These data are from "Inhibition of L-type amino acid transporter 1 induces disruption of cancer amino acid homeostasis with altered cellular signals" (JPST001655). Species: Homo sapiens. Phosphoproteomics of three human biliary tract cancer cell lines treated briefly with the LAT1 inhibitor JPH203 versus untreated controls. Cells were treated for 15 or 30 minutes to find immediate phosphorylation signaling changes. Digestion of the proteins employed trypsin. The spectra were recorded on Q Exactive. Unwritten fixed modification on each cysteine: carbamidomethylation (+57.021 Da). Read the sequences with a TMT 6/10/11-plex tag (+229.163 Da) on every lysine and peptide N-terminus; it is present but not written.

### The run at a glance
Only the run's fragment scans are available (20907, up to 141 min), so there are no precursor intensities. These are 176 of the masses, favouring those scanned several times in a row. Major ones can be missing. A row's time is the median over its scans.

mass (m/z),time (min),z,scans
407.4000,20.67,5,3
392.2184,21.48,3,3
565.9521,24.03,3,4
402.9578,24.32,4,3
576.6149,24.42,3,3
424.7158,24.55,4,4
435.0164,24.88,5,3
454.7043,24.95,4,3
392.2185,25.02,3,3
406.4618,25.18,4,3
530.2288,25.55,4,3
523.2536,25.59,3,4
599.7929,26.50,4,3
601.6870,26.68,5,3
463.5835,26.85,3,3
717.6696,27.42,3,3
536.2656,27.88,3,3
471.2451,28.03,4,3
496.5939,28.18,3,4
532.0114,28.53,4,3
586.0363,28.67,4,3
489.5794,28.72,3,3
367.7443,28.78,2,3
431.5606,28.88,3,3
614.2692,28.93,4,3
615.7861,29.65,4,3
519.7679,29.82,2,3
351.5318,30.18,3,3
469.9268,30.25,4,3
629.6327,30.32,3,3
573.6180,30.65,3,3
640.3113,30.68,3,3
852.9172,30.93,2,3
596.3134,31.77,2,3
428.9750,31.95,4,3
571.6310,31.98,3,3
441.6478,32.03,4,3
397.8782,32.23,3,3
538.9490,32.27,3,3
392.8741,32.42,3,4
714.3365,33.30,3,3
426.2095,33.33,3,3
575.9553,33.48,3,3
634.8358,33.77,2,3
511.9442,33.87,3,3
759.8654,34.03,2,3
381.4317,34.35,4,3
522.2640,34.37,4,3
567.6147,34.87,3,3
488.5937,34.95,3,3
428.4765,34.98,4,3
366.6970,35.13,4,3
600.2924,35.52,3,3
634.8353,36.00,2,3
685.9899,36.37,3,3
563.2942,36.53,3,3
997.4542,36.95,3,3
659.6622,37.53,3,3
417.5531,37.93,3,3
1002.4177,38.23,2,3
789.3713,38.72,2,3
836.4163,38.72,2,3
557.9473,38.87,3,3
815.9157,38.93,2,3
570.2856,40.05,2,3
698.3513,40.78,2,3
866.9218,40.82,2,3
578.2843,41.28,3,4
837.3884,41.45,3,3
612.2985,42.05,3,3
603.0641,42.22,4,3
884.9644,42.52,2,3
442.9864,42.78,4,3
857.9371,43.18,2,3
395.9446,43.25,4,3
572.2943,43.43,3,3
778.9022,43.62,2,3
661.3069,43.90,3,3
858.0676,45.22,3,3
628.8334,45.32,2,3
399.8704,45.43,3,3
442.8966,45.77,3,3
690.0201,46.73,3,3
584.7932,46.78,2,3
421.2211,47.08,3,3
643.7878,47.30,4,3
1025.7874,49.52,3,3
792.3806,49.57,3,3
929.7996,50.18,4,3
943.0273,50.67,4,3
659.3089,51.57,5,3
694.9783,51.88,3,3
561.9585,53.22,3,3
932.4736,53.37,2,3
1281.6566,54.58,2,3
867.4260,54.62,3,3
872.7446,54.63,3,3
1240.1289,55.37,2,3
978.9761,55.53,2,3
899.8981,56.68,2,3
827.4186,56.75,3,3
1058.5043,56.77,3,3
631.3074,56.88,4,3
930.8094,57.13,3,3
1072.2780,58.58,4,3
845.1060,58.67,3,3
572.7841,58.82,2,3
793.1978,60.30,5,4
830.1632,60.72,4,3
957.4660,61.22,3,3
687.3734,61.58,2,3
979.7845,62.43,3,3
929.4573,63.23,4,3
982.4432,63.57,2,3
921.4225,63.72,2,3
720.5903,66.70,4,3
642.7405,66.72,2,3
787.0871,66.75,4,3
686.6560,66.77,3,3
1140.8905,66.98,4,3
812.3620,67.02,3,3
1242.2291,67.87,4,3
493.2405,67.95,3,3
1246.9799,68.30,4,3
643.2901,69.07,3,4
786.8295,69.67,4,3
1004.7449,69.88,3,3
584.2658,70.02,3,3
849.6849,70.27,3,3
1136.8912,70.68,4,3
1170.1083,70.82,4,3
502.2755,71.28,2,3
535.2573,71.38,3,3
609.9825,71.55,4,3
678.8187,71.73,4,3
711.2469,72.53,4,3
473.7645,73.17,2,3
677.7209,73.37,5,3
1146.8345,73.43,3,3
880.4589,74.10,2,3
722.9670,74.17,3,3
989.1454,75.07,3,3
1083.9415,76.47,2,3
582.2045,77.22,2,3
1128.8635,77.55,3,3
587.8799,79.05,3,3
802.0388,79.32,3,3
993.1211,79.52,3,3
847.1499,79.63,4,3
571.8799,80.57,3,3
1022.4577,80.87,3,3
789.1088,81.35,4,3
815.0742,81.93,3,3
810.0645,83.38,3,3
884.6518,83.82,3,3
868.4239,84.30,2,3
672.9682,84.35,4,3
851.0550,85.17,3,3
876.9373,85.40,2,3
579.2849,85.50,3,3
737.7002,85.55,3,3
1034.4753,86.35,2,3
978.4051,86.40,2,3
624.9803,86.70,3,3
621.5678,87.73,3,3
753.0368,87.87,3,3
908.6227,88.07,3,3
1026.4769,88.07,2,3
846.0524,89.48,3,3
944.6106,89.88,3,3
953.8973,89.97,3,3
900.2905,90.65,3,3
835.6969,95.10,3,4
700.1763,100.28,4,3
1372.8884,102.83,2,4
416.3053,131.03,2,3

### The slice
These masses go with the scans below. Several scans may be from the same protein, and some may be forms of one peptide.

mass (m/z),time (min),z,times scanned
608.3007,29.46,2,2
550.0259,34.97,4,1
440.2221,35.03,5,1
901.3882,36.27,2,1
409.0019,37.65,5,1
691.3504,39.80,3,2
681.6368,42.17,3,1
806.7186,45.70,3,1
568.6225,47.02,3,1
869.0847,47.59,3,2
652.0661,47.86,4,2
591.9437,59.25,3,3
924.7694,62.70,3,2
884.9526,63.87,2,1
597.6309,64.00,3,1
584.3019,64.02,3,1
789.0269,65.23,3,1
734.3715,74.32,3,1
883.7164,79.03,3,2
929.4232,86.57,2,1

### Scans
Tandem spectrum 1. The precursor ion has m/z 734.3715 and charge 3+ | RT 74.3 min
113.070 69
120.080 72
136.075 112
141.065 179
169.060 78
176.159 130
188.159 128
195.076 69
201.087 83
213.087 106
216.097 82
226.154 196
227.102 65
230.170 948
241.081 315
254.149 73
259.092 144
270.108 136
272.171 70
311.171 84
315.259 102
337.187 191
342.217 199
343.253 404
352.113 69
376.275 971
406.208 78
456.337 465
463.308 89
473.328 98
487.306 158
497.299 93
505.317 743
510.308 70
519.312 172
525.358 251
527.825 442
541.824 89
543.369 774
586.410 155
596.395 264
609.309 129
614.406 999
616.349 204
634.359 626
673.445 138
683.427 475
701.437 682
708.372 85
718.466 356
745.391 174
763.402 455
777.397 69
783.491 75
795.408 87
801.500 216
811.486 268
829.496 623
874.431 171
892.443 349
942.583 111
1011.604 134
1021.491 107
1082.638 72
Call: LLSASQLS[+79.9663]AEEEEEK (prob. 0.99)
Assignments: 614.406: b4+; 376.275: y1+; 230.170: cleaved tag; 543.369: b3+; 505.317: y2+; 701.437: b5+; 634.359: y3+; 829.496: b6+; 683.427: b5-H2O+; 456.337: b2+; 763.402: y4+; 343.253: b1+; 892.443: y5+; 241.081: int(EE-H2O); 811.486: b6-H2O+; 596.395: b4-H2O+; 525.358: b3-H2O+; 801.500: a6+; 616.349: y3-H2O+; 745.391: y4-H2O+; 874.431: y5-H2O+; 487.306: y2-H2O+; 586.410: a4+; 259.092: int(EE); 673.445: a5+; 1011.604: b8-H3PO4+; 942.583: b7+; 1021.491: y6+; 315.259: a1+; 201.087: int(AE); 216.097: int(SQ); 1082.638: b9-H3PO4+

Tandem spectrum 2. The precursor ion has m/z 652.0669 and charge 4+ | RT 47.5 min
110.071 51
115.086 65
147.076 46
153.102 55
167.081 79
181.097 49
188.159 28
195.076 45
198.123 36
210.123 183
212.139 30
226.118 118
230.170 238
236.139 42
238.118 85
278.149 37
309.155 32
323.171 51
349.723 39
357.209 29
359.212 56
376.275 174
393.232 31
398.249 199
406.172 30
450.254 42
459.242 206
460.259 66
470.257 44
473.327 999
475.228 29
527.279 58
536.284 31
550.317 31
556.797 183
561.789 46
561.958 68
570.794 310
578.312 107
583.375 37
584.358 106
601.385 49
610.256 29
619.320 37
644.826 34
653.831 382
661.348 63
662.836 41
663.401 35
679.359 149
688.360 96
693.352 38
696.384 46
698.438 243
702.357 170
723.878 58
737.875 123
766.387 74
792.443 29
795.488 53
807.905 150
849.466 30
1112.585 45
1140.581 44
Call: ETPRPEGGSPS[+79.9663]PAGT[+79.9663]PPQPK (prob. 0.95)
Assignments: 473.327: y2+; 653.831: b11-H3PO4++; 570.794: b9++; 698.438: y4+; 230.170: cleaved tag; 398.249: y5++; 376.275: y1+; 702.357: b12-H3PO4++; 737.875: b13-H3PO4++; 226.118: int(PQ); 584.358: y3-NH3+; 766.387: b14-H3PO4++; 460.259: b2+; 527.279: b8++; 359.212: b1+; 795.488: y5+; 323.171: int(PPQ); 601.385: y3+; 696.384: b4-NH3+; 561.789: b9-H2O++; 1112.585: a9+; 1140.581: b9+; 470.257: b6++; 349.723: y4++; 583.375: y3-H2O+; 619.320: b10++; 198.123: int(PQ-CO); 357.209: b4++

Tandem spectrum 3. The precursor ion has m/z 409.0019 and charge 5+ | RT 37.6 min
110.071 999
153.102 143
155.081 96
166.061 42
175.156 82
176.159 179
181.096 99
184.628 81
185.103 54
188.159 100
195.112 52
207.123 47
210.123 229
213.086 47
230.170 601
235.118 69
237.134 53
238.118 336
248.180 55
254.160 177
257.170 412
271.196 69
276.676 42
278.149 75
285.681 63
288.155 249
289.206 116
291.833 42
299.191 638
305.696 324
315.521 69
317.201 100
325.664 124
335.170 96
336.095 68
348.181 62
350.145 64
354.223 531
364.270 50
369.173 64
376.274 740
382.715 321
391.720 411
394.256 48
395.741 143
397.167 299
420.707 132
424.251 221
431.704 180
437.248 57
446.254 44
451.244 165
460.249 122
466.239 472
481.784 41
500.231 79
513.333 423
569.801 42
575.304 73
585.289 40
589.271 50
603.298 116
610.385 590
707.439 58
Call: S[+79.9663]PRPDHPGT[+79.9663]PPHK (prob. 0.99)
Assignments: 110.071: H immonium; 376.274: y1+; 230.170: cleaved tag; 610.385: y3+; 354.223: y4++; 466.239: int(PRPD); 513.333: y2+; 257.170: y2++; 305.696: y3++; 382.715: b5-H3PO4++; 397.167: b1+; 424.251: y6-H3PO4++; 431.704: b5++; 254.160: int(PR); 451.244: b6-H3PO4++; 395.741: y5-H3PO4++; 325.664: b3++; 603.298: int(PRPDH); 155.081: int(PG); 500.231: b6++; 235.118: int(HP); 336.095: int(PGT[+79.9663]); 350.145: int(PDH); 369.173: a1+; 348.181: y7+++; 707.439: y4+; 195.112: int(PP); 213.086: int(PD); 207.123: int(HP-CO); 276.676: b3-H3PO4++

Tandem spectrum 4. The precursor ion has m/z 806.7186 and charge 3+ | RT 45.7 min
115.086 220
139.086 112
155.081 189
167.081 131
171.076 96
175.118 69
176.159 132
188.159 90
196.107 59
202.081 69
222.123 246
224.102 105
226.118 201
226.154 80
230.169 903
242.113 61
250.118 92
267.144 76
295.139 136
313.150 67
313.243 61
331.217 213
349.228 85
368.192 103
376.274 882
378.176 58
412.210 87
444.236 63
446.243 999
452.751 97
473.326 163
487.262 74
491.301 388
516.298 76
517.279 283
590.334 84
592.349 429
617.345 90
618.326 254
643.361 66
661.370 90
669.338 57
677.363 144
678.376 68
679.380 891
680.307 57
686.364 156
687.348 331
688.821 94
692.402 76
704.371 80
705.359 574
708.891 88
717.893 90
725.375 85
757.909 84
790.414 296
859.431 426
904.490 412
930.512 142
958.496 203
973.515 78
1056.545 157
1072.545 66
Call: TN[+0.9840]ATSPGVNS[+79.9663]STSPQSTDK (prob. 0.90)
Assignments: 446.243: b2+; 230.169: cleaved tag; 679.380: y4+; 376.274: y1+; 705.359: b5+; 592.349: y3+; 859.431: b7+; 904.490: y6+; 491.301: y2+; 687.348: b5-H2O+; 790.414: y5-NH3+; 517.279: b3+; 618.326: b4+; 331.217: b1+; 958.496: b8+; 226.118: int(PQ); 155.081: int(PG); 677.363: a5+; 930.512: a8+; 295.139: int(SPQ-H2O); 224.102: int(SPG-H2O); 368.192: int(PGVN); 452.751: y6++; 661.370: y4-H2O+; 590.334: a4+; 973.515: y7-H2O+; 487.262: y7-H2O++; 313.150: int(SPQ); 1072.545: b9+; 444.236: y6-NH3++; 242.113: int(SPG)

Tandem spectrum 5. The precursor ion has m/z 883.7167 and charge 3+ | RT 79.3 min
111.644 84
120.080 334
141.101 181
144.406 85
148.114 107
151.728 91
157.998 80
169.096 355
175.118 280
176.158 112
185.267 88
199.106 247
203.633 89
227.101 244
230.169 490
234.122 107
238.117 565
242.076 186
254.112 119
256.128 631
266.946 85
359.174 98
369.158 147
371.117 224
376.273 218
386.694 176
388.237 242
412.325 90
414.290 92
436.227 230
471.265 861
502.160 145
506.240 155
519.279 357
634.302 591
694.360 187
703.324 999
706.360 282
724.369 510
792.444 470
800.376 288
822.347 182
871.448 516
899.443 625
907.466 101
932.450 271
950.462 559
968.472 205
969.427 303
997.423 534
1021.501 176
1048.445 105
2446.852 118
Call: SAMDS[+79.9663]PVPASMFAPEPSS[+79.9663]PGAAR (prob. 0.80) or SAMDS[+79.9663]PVPASMFAPEPS[+79.9663]SPGAAR (prob. 0.15)
Assignments (best match): 703.324: b5-H3PO4+; 471.265: y5+; 256.128: int(PAS); 899.443: b7-H3PO4+; 634.302: b4+; 238.117: int(PAS-H2O); 950.462: y10-H3PO4+; 997.423: b7+; 724.369: y8-H3PO4+; 230.169: cleaved tag; 519.279: b3+; 169.096: int(PA); 120.080: F immonium; 969.427: a7+; 800.376: b6-H3PO4+; 175.118: y1+; 199.106: int(PE-CO); 227.101: int(PE); 388.237: b2+; 822.347: y8+; 141.101: int(PA-CO); 1021.501: y11-H3PO4+; 1048.445: y10+

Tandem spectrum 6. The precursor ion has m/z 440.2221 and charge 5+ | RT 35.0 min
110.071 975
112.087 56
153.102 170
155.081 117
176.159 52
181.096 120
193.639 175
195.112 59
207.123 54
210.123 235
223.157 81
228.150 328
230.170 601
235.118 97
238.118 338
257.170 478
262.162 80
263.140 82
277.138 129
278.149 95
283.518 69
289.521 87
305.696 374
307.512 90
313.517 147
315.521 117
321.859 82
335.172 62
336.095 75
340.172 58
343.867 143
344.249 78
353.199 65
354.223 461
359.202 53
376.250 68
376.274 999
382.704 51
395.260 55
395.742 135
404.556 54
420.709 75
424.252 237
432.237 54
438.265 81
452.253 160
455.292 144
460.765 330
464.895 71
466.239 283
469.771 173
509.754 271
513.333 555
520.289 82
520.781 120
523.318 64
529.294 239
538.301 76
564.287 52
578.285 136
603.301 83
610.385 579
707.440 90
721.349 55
Compared with scan 3, this peptide measures about 156.10 Da heavier. Recurring here: that scan's y1+, y2+, y2++, y3+, y3++, y4+ and y4++. Moved by the same mass, divided by the ion's charge: scan 3's b5++ to 509.754 (b6++ here), b6++ to 578.285 (b7++ here).
Call: RS[+79.9663]PRPDHPGT[+79.9663]PPHK (prob. 0.99)
Assignments: 376.274: y1+; 110.071: H immonium; 230.170: cleaved tag; 610.385: y3+; 513.333: y2+; 257.170: y2++; 354.223: y4++; 305.696: y3++; 460.765: b6-H3PO4++; 228.150: b2-H3PO4++; 466.239: int(PRPD); 509.754: b6++; 529.294: b7-H3PO4++; 424.252: y6-H3PO4++; 193.639: b1++; 455.292: b2-H3PO4+; 578.285: b7++; 395.742: y5-H3PO4++; 277.138: b2++; 155.081: int(PG); 235.118: int(HP); 707.440: y4+; 603.301: int(PRPDH); 336.095: int(PGT[+79.9663]); 195.112: int(PP); 340.172: b6+++; 112.087: R-NH3 immonium; 207.123: int(HP-CO)

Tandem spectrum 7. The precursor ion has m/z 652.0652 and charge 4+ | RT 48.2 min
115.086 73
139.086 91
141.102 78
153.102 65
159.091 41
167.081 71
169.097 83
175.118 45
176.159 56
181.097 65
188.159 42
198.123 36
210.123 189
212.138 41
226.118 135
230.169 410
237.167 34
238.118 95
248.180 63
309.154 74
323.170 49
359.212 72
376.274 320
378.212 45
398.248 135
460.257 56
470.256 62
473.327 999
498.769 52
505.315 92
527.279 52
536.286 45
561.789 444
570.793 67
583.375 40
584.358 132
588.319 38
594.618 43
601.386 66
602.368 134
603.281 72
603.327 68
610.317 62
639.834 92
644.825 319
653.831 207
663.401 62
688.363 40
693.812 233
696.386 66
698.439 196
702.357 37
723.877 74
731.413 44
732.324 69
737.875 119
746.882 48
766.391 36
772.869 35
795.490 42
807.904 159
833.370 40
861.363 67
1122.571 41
Same precursor as scan 2. A modification may sit on another residue here, which would move the fragments between the two sites. The peaks in common include scan 2's b6++, b8++, y1+, y2+, y3+, y4+, y5+ and y5++.
Call: ETPRPEGGS[+79.9663]PSPAGT[+79.9663]PPQPK (prob. 0.90)
Assignments: 473.327: y2+; 561.789: b9-H3PO4++; 230.169: cleaved tag; 376.274: y1+; 644.825: y10++; 693.812: b11-H2O++; 653.831: b11-H3PO4++; 698.439: y4+; 398.248: y5++; 226.118: int(PQ); 584.358: y3-NH3+; 737.875: b13-H3PO4++; 169.097: int(PA); 141.102: int(PA-CO); 359.212: b1+; 696.386: b4-NH3+; 601.386: y3+; 610.317: b10-H3PO4++; 470.256: b6++; 460.257: b2+; 527.279: b8++; 498.769: b7++; 323.170: int(PPQ); 795.490: y5+; 1122.571: b9-H3PO4+; 583.375: y3-H2O+; 702.357: b12-H3PO4++; 198.123: int(PQ-CO); 766.391: b14-H3PO4++; 237.167: y2++

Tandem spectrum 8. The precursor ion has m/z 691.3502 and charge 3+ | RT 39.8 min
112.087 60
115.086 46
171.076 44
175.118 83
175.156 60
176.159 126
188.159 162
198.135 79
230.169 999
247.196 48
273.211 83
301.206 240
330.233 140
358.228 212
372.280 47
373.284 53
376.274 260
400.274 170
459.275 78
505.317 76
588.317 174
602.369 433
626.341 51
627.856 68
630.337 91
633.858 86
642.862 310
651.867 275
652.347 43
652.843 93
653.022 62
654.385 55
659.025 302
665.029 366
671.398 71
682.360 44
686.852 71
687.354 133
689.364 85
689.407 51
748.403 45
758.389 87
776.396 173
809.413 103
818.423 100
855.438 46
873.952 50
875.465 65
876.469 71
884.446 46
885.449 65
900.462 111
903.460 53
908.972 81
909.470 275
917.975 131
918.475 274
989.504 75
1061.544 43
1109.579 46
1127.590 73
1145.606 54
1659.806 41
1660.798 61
Call: QTETSVNASRS[+79.9663]PEK (prob. 0.80) or QTETSVNAS[+79.9663]RSPEK (prob. 0.20)
Assignments (best match): 230.169: cleaved tag; 602.369: y3+; 376.274: y1+; 358.228: b1+; 588.317: b3+; 776.396: b5+; 330.233: a1+; 758.389: b5-H2O+; 689.364: b4+; 459.275: b2+; 505.317: y2+; 989.504: b7+; 686.852: b11-H3PO4++; 876.469: b6+ isotope; 875.465: b6+; 112.087: R-NH3 immonium; 748.403: a5+; 652.347: b10++

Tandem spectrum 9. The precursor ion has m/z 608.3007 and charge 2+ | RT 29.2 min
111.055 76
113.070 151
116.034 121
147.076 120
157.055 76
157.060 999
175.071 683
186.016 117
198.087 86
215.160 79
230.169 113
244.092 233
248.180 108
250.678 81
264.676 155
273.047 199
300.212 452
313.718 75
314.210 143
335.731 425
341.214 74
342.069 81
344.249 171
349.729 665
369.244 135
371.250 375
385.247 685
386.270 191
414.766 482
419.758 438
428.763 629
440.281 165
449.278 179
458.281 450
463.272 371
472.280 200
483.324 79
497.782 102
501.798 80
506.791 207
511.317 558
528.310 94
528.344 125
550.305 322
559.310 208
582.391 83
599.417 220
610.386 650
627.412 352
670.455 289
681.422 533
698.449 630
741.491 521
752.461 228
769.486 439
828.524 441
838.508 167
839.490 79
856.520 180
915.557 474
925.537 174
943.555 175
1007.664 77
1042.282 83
Call: RAAVAASSS[+79.9663]S (prob. 0.99)
Assignments: 385.247: b6++; 175.071: y2-H3PO4+; 349.729: b5++; 610.386: b4-NH3+; 698.449: b5+; 428.763: b7++; 511.317: b3-NH3+; 681.422: b5-NH3+; 741.491: a6+; 915.557: a8+; 828.524: a7+; 769.486: b6+; 419.758: b7-H2O++; 463.272: b8-H2O++; 627.412: b4+; 670.455: a5+; 752.461: b6-NH3+; 599.417: a4+; 559.310: precursor-H3PO4++; 506.791: b9-H3PO4++; 472.280: b8++; 273.047: y2+; 386.270: b1+; 856.520: b7+; 943.555: b8+; 925.537: b8-H2O+; 838.508: b7-H2O+; 440.281: b2-NH3+; 528.344: b3+; 230.169: cleaved tag; 342.069: y3-H2O+; 839.490: b7-NH3+; 341.214: b5-NH3++

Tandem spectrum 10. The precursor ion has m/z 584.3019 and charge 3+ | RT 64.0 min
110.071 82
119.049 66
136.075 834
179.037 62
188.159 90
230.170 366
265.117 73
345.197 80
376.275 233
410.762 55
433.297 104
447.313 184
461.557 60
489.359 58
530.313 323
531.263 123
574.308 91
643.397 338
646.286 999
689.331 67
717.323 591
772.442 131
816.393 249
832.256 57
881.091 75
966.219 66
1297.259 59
Call: DADDAVYELD[-18.0106]GK (prob. 0.90)
Assignments: 646.286: b4+; 136.075: Y immonium; 717.323: b5+; 230.170: cleaved tag; 643.397: y4+; 530.313: y3+; 816.393: b6+; 376.275: y1+; 772.442: y5+; 531.263: b3+; 433.297: y2+; 345.197: b1+; 689.331: a5+

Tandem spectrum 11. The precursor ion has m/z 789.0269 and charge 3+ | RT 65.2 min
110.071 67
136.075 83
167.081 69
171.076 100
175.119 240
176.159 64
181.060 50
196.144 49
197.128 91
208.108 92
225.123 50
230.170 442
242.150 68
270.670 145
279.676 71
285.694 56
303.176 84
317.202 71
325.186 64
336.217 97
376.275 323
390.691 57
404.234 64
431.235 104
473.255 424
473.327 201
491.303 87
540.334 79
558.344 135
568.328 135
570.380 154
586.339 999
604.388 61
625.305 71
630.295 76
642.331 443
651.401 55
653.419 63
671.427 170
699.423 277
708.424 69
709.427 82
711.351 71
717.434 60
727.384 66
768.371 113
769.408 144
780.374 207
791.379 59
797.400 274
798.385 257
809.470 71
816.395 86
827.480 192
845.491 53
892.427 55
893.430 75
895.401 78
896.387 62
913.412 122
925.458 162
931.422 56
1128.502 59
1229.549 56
Call: SSS[+79.9663]LIQLT[+79.9663]SQN[+0.9840]SSPNQQR (prob. 0.85) or none of these (prob. 0.15)
Assignments: 586.339: b4-H3PO4+; 642.331: y5+; 230.170: cleaved tag; 473.255: b3-H3PO4+; 699.423: b5-H3PO4+; 797.400: b5+; 798.385: y7-H2O+; 175.119: y1+; 827.480: b6-H3PO4+; 925.458: b6+; 769.408: a5+; 913.412: y8-H2O+; 431.235: y3+; 816.395: y7+; 303.176: y2+; 317.202: b1+; 625.305: y5-NH3+; 711.351: y6-H2O+; 242.150: int(IQ); 404.234: b2+; 1128.502: y10-H2O+; 1229.549: y11-H3PO4+; 931.422: y8+

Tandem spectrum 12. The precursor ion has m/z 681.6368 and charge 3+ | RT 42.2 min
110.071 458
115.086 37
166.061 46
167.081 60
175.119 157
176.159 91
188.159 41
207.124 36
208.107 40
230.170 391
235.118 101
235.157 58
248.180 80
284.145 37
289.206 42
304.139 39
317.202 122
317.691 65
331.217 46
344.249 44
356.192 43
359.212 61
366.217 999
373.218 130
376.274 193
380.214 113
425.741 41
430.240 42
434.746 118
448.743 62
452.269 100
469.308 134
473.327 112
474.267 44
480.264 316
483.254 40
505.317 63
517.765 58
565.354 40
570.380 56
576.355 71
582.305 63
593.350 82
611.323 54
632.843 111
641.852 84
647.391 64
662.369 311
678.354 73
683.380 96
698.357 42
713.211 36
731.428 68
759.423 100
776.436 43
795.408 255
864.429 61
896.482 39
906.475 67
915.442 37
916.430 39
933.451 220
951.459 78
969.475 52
Call: SYIS[+79.9663]PHSS[+79.9663]PSHTPTR (prob. 0.95)
Assignments: 110.071: H immonium; 230.170: cleaved tag; 480.264: b2+; 662.369: b4-H3PO4+; 795.408: y7+; 175.119: y1+; 373.218: y3+; 317.202: b1+; 759.423: b5-H3PO4+; 452.269: a2+; 593.350: b3+; 951.459: y9-H3PO4+; 448.743: b6-H3PO4++; 864.429: y8-H3PO4+; 611.323: y5+; 474.267: y4+; 356.192: y3-NH3+; 289.206: a1+; 698.357: y6+; 565.354: a3+; 896.482: b6-H3PO4+

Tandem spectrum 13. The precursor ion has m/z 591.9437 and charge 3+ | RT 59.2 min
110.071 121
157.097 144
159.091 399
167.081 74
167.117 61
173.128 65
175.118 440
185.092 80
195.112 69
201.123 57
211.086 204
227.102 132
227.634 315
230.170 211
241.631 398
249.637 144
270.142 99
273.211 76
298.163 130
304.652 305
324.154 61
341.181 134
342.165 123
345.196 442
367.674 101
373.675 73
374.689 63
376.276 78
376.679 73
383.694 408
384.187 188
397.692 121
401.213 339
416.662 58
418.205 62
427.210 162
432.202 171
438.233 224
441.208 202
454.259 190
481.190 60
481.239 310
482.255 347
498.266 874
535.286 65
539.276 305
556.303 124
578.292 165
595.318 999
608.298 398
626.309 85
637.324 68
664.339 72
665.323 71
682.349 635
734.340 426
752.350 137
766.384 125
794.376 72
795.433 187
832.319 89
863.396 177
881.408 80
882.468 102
Call: DHGS[+79.9663]WSLSPPPER (prob. 0.95)
Assignments: 595.318: y5+; 498.266: y4+; 682.349: y6+; 345.196: b1+; 175.118: y1+; 159.091: W immonium; 241.631: b2++; 608.298: b4-H3PO4+; 482.255: b2+; 401.213: y3+; 481.239: y4-NH3+; 304.652: b4-H3PO4++; 539.276: b3+; 230.170: cleaved tag; 441.208: b6-H3PO4++; 454.259: a2+; 384.187: y3-NH3+; 795.433: y7+; 578.292: y5-NH3+; 157.097: int(SP-CO); 249.637: y4++; 227.102: int(PE); 298.163: y5++; 397.692: b5-H3PO4++; 110.071: H immonium; 882.468: y8+; 270.142: b3++; 185.092: int(SP); 881.408: b6-H3PO4+; 167.081: int(SP-H2O); 794.376: b5-H3PO4+; 664.339: y6-H2O+; 665.323: y6-NH3+; 195.112: int(PP); 173.128: int(SL-CO); 324.154: int(PPE); 167.117: int(PP-CO); 481.190: b6-H2O++; 201.123: int(SL)

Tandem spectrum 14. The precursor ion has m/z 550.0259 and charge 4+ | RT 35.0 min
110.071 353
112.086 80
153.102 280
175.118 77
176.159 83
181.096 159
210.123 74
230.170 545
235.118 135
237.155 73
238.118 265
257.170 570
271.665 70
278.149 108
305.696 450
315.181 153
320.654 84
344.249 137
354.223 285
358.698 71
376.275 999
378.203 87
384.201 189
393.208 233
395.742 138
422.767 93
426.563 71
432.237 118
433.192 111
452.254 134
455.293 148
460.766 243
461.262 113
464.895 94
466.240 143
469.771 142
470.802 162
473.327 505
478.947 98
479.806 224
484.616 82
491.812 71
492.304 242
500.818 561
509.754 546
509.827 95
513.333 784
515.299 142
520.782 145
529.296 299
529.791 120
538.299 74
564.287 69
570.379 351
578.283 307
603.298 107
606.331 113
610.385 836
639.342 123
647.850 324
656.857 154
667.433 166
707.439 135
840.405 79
The same neutral mass as scan 6, in a different charge state and at about the same time. Shared peaks include scan 6's b7++, y1+, y2+, y2++, y3+, y3++, y4+ and y4++.
Call: RS[+79.9663]PRPDHPGT[+79.9663]PPHK (prob. 0.99)
Assignments: 376.275: y1+; 610.385: y3+; 513.333: y2+; 257.170: y2++; 509.754: b6++; 230.170: cleaved tag; 305.696: y3++; 110.071: H immonium; 578.283: b7++; 529.296: b7-H3PO4++; 354.223: y4++; 460.766: b6-H3PO4++; 455.293: b2-H3PO4+; 466.240: int(PRPD); 395.742: y5-H3PO4++; 707.439: y4+; 235.118: int(HP); 606.331: b9-H3PO4++; 603.298: int(PRPDH); 112.086: R-NH3 immonium

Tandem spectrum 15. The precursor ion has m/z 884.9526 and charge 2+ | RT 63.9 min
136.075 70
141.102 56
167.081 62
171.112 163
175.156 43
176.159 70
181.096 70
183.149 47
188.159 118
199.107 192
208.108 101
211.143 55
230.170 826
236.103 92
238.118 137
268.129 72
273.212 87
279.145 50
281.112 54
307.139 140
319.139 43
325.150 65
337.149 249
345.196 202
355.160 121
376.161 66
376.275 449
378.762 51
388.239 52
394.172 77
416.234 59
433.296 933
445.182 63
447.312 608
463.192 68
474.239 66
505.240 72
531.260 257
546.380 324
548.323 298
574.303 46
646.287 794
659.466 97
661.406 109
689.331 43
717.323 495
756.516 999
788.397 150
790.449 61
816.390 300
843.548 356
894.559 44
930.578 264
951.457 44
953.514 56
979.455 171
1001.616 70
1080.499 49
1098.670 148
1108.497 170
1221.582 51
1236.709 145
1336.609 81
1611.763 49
Compared with scan 10, the neutral mass is about 18.01 Da heavier. The peaks in common include scan 10's b1+, b3+, b4+, b5+, b6+, y1+ and y2+. Shifted by that mass: that scan's y3+ to 548.323, y4+ to 661.406, y5+ to 790.449.
Call: DADDAVYELDGK (prob. 0.99)
Assignments: 433.296: y2+; 230.170: cleaved tag; 646.287: b4+; 717.323: b5+; 376.275: y1+; 816.390: b6+; 548.323: y3+; 531.260: b3+; 345.196: b1+; 979.455: b7+; 1108.497: b8+; 171.112: int(AV); 788.397: a6+; 661.406: y4+; 1336.609: b10+; 136.075: Y immonium; 790.449: y5+; 416.234: b2+; 953.514: y6+; 388.239: a2+; 1221.582: b9+; 1080.499: a8+; 951.457: a7+; 689.331: a5+

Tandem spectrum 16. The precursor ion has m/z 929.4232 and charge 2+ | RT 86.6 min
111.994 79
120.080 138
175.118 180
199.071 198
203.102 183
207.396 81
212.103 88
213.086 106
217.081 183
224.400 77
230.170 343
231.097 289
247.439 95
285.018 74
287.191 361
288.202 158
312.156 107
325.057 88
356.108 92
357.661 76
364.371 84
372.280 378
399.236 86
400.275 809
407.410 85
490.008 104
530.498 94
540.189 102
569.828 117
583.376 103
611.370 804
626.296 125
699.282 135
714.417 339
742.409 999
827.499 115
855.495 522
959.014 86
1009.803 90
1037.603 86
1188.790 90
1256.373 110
Call: GIPNMLLS[+79.9663]EEETES (prob. 0.70) or GIPNMLLSEEET[+79.9663]ES (prob. 0.10) or none of these (prob. 0.20)
Assignments (best match): 742.409: b5+; 400.275: b2+; 611.370: b4+; 855.495: b6+; 372.280: a2+; 287.191: b1+; 230.170: cleaved tag; 714.417: a5+; 231.097: int(ET); 203.102: int(ET-CO); 217.081: y2-H2O+; 827.499: a6+; 213.086: int(ET-H2O); 583.376: a4+; 212.103: int(PN); 1037.603: b8-H3PO4+

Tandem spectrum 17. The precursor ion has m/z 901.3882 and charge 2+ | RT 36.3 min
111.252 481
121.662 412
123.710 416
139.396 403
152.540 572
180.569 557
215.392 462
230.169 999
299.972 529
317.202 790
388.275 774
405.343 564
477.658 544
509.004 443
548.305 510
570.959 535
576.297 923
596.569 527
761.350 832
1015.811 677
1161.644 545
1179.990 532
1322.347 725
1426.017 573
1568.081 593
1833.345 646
Call: SVCPGGSS[+79.9663]PGSSSGGGR (prob. 0.45) or SVCPGGS[+79.9663]SPGSSSGGGR (prob. 0.15) or none of these (prob. 0.40)
Assignments (best match): 230.169: cleaved tag; 576.297: b3+; 761.350: y9+; 317.202: b1+; 388.275: a2+; 548.305: a3+

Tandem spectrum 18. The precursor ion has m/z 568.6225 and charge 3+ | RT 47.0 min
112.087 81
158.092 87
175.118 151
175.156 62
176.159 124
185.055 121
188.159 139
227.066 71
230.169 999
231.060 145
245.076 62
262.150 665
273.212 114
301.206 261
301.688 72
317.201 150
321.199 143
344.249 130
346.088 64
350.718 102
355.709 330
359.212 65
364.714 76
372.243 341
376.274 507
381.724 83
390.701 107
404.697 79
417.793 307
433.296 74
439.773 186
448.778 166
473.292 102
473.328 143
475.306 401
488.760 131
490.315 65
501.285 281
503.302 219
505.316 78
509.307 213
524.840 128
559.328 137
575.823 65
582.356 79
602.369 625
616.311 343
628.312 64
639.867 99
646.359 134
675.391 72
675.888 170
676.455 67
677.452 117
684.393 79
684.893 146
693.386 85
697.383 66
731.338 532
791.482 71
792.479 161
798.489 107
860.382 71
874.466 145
Call: SVS[+79.9663]RS[+79.9663]PVPEK (prob. 0.95)
Assignments: 230.169: cleaved tag; 602.369: y3+; 376.274: y1+; 317.201: b1+; 321.199: b4-H3PO4++; 798.489: y5+; 112.087: R-NH3 immonium; 404.697: b5-H3PO4++; 505.316: y2+; 301.688: y3++

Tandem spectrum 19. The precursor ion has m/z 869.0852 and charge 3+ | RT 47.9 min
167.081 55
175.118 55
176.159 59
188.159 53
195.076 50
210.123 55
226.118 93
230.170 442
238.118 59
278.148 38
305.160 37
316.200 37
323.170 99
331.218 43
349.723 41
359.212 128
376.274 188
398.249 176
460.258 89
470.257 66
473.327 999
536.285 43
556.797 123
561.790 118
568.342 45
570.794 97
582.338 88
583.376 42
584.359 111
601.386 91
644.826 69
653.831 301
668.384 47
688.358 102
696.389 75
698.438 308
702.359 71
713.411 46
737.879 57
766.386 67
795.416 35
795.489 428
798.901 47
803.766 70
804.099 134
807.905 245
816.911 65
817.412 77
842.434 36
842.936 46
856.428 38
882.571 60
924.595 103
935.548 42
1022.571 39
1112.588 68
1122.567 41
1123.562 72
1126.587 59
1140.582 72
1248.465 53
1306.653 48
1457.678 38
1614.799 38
Same neutral mass as scan 7, in a different charge state and at about the same time. A modification may sit on another residue here, which would move the fragments between the two sites. The peaks in common include that scan's b2+, b6++, y1+, y2+, y3+, y4+, y5+ and y5++.
Call: ETPRPEGGSPS[+79.9663]PAGT[+79.9663]PPQPK (prob. 0.98)
Assignments: 473.327: y2+; 230.170: cleaved tag; 795.489: y5+; 698.438: y4+; 653.831: b11-H3PO4++; 376.274: y1+; 398.249: y5++; 359.212: b1+; 561.790: b9-H2O++; 584.359: y3-NH3+; 323.170: int(PPQ); 570.794: b9++; 226.118: int(PQ); 601.386: y3+; 460.258: b2+; 696.389: b4-NH3+; 1123.562: b9-NH3+; 1140.582: b9+; 702.359: b12-H3PO4++; 1112.588: a9+; 766.386: b14-H3PO4++; 470.257: b6++; 737.879: b13-H3PO4++; 1306.653: b11-H3PO4+; 713.411: b4+; 331.218: a1+; 935.548: y7-H3PO4+; 583.376: y3-H2O+; 349.723: y4++; 1122.567: b9-H2O+

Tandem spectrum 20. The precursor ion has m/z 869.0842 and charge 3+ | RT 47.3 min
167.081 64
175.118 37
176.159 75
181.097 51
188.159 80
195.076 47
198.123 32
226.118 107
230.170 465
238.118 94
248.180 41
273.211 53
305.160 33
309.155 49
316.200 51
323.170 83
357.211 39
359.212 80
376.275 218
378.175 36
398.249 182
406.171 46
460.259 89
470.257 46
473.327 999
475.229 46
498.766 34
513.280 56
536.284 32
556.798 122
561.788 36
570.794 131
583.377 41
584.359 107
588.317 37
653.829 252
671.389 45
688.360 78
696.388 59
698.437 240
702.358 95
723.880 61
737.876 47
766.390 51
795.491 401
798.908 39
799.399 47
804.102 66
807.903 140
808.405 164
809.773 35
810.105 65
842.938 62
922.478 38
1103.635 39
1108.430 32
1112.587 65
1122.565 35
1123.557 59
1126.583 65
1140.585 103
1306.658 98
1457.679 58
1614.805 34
The same neutral mass as scan 7, in a different charge state. A modification may sit on another residue here, which would move the fragments between the two sites. Recurring here: that scan's b2+, b6++, b7++, y1+, y2+, y4+, y5+ and y5++.
Call: ETPRPEGGSPS[+79.9663]PAGT[+79.9663]PPQPK (prob. 0.99)
Assignments: 473.327: y2+; 230.170: cleaved tag; 795.491: y5+; 653.829: b11-H3PO4++; 698.437: y4+; 376.275: y1+; 398.249: y5++; 570.794: b9++; 584.359: y3-NH3+; 226.118: int(PQ); 1140.585: b9+; 1306.658: b11-H3PO4+; 702.358: b12-H3PO4++; 460.259: b2+; 323.170: int(PPQ); 359.212: b1+; 1112.587: a9+; 696.388: b4-NH3+; 1123.557: b9-NH3+; 766.390: b14-H3PO4++; 737.876: b13-H3PO4++; 470.257: b6++; 583.377: y3-H2O+; 357.211: b4++; 1103.635: y9-H3PO4+; 922.478: b6-NH3+; 561.788: b9-H2O++; 1122.565: b9-H2O+; 498.766: b7++; 198.123: int(PQ-CO)

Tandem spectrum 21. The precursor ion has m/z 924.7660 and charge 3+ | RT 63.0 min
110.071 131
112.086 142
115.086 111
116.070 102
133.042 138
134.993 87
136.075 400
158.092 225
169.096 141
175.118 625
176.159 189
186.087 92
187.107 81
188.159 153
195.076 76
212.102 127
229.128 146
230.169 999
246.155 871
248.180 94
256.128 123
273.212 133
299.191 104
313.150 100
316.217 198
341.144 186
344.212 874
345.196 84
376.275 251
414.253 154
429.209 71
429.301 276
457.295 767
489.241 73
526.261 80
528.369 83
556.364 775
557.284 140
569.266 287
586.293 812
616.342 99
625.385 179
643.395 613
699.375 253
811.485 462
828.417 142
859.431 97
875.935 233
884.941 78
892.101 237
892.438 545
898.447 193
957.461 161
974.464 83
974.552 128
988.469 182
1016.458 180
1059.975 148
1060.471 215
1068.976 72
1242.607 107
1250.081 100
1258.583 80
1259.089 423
Call: NLVSPAYCTQES[+79.9663]REEIPGGEAR (prob. 0.75) or NLVSPAYCT[+79.9663]QESREEIPGGEAR (prob. 0.20)
Assignments (best match): 230.169: cleaved tag; 344.212: b1+; 246.155: y2+; 586.293: y6+; 556.364: b3+; 457.295: b2+; 175.118: y1+; 643.395: b4+; 892.438: precursor-H3PO4+++ isotope; 811.485: b6+; 136.075: Y immonium; 569.266: y6-NH3+; 429.301: a2+; 699.375: y7+; 892.101: precursor-H3PO4+++; 158.092: y1-NH3+; 1060.471: y19-H3PO4++ isotope; 316.217: a1+; 341.144: int(PGGE); 988.469: b15-H3PO4++; 1016.458: y18-H3PO4++; 625.385: b4-H2O+; 957.461: y9+; 1059.975: y19-H3PO4++; 229.128: y2-NH3+; 112.086: R-NH3 immonium; 828.417: y8+; 169.096: int(PA); 557.284: y10++; 133.042: C(cam) immonium; 974.552: b7+; 212.102: int(PGG); 256.128: int(SPA); 859.431: b13-H3PO4++; 528.369: a3+; 187.107: int(VS); 489.241: y5+

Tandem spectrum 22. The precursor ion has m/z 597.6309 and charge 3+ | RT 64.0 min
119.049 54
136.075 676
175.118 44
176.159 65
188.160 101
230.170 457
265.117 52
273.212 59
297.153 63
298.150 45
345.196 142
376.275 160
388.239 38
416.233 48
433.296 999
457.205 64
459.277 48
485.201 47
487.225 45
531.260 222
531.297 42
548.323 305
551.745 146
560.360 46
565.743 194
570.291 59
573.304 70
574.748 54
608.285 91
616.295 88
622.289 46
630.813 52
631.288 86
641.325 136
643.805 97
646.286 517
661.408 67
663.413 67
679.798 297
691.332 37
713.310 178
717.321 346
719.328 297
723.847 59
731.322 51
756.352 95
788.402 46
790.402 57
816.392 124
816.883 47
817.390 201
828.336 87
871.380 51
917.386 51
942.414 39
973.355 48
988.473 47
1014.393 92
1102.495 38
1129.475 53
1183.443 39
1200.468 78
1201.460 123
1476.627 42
Against scan 15, the neutral mass is about 21.98 Da heavier. The peaks in common include scan 15's b3+, b4+, b5+, b6+, y1+, y2+, y3+ and y4+.
Call: DADDAVYELDGK with a sodium ion in place of a proton (+21.982 Da) (unlocalised) (prob. 0.90)
Assignments: 433.296: y2+; 136.075: Y immonium; 646.286: b4+; 230.170: cleaved tag; 717.321: b5+; 548.323: y3+; 531.260: b3+; 376.275: y1+; 345.196: b1+; 816.392: b6+; 573.304: y8++; 661.408: y4+; 723.847: y11++; 630.813: y9++; 265.117: int(E[+21.9819]L); 416.233: b2+; 485.201: int(AVYE[+21.9819]); 788.402: a6+; 531.297: y3-NH3+; 388.239: a2+

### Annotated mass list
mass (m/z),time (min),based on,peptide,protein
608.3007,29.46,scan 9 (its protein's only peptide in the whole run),RAAVAASSS[+79.9663]S,RPL37 (rests on one peptide)
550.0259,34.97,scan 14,RS[+79.9663]PRPDHPGT[+79.9663]PPHK,WEE1
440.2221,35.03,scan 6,RS[+79.9663]PRPDHPGT[+79.9663]PPHK,WEE1
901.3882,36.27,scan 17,SVCPGGSS[+79.9663]PGSSSGGGR (only a guess),"SOWAHC, if the peptide is right"
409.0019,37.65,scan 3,S[+79.9663]PRPDHPGT[+79.9663]PPHK,WEE1
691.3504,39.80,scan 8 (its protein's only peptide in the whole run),QTETSVNASRS[+79.9663]PEK (site uncertain),MPHOSPH9 (rests on one peptide)
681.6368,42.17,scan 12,SYIS[+79.9663]PHSS[+79.9663]PSHTPTR,ATG2B
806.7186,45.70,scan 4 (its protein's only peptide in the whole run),TN[+0.9840]ATSPGVNS[+79.9663]STSPQSTDK,SRGAP2 (rests on one peptide)
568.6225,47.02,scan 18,SVS[+79.9663]RS[+79.9663]PVPEK,SRSF5
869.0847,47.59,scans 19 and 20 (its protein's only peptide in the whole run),ETPRPEGGSPS[+79.9663]PAGT[+79.9663]PPQPK,JPH2 (rests on one peptide)
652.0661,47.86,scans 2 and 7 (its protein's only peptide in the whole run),ETPRPEGGSPS[+79.9663]PAGT[+79.9663]PPQPK,JPH2 (rests on one peptide)
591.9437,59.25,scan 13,DHGS[+79.9663]WSLSPPPER,STK11IP
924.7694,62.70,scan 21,NLVSPAYCTQES[+79.9663]REEIPGGEAR (site uncertain),TXLNG
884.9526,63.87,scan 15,DADDAVYELDGK,SRSF5
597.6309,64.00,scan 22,"DADDAVYELDGK plus a sodium ion in place of a proton (+21.982 Da), site not determined",SRSF5
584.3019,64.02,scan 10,DADDAVYELD[-18.0106]GK,SRSF5
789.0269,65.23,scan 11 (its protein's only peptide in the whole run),SSS[+79.9663]LIQLT[+79.9663]SQN[+0.9840]SSPNQQR,CPSF4 (rests on one peptide)
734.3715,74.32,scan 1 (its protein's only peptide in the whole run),LLSASQLS[+79.9663]AEEEEEK,HOXB6 (rests on one peptide)
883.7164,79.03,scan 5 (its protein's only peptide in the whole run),SAMDS[+79.9663]PVPASMFAPEPSS[+79.9663]PGAAR (site uncertain),GTPBP1 (rests on one peptide)
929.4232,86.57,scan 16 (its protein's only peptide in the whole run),GIPNMLLS[+79.9663]EEETES (site uncertain),TRMT112 (rests on one peptide)

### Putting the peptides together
- Scans 3, 6 and 14: 2 peptides of Wee1-like protein kinase (WEE1, P30291). These scans cover residues 164-177 of its 646 residues.
- Scans 10, 15, 18 and 22: 2 peptides of Serine/arginine-rich splicing factor 5 (SRSF5, Q13243). These scans cover residues 49-60 and 229-238 of its 272 residues.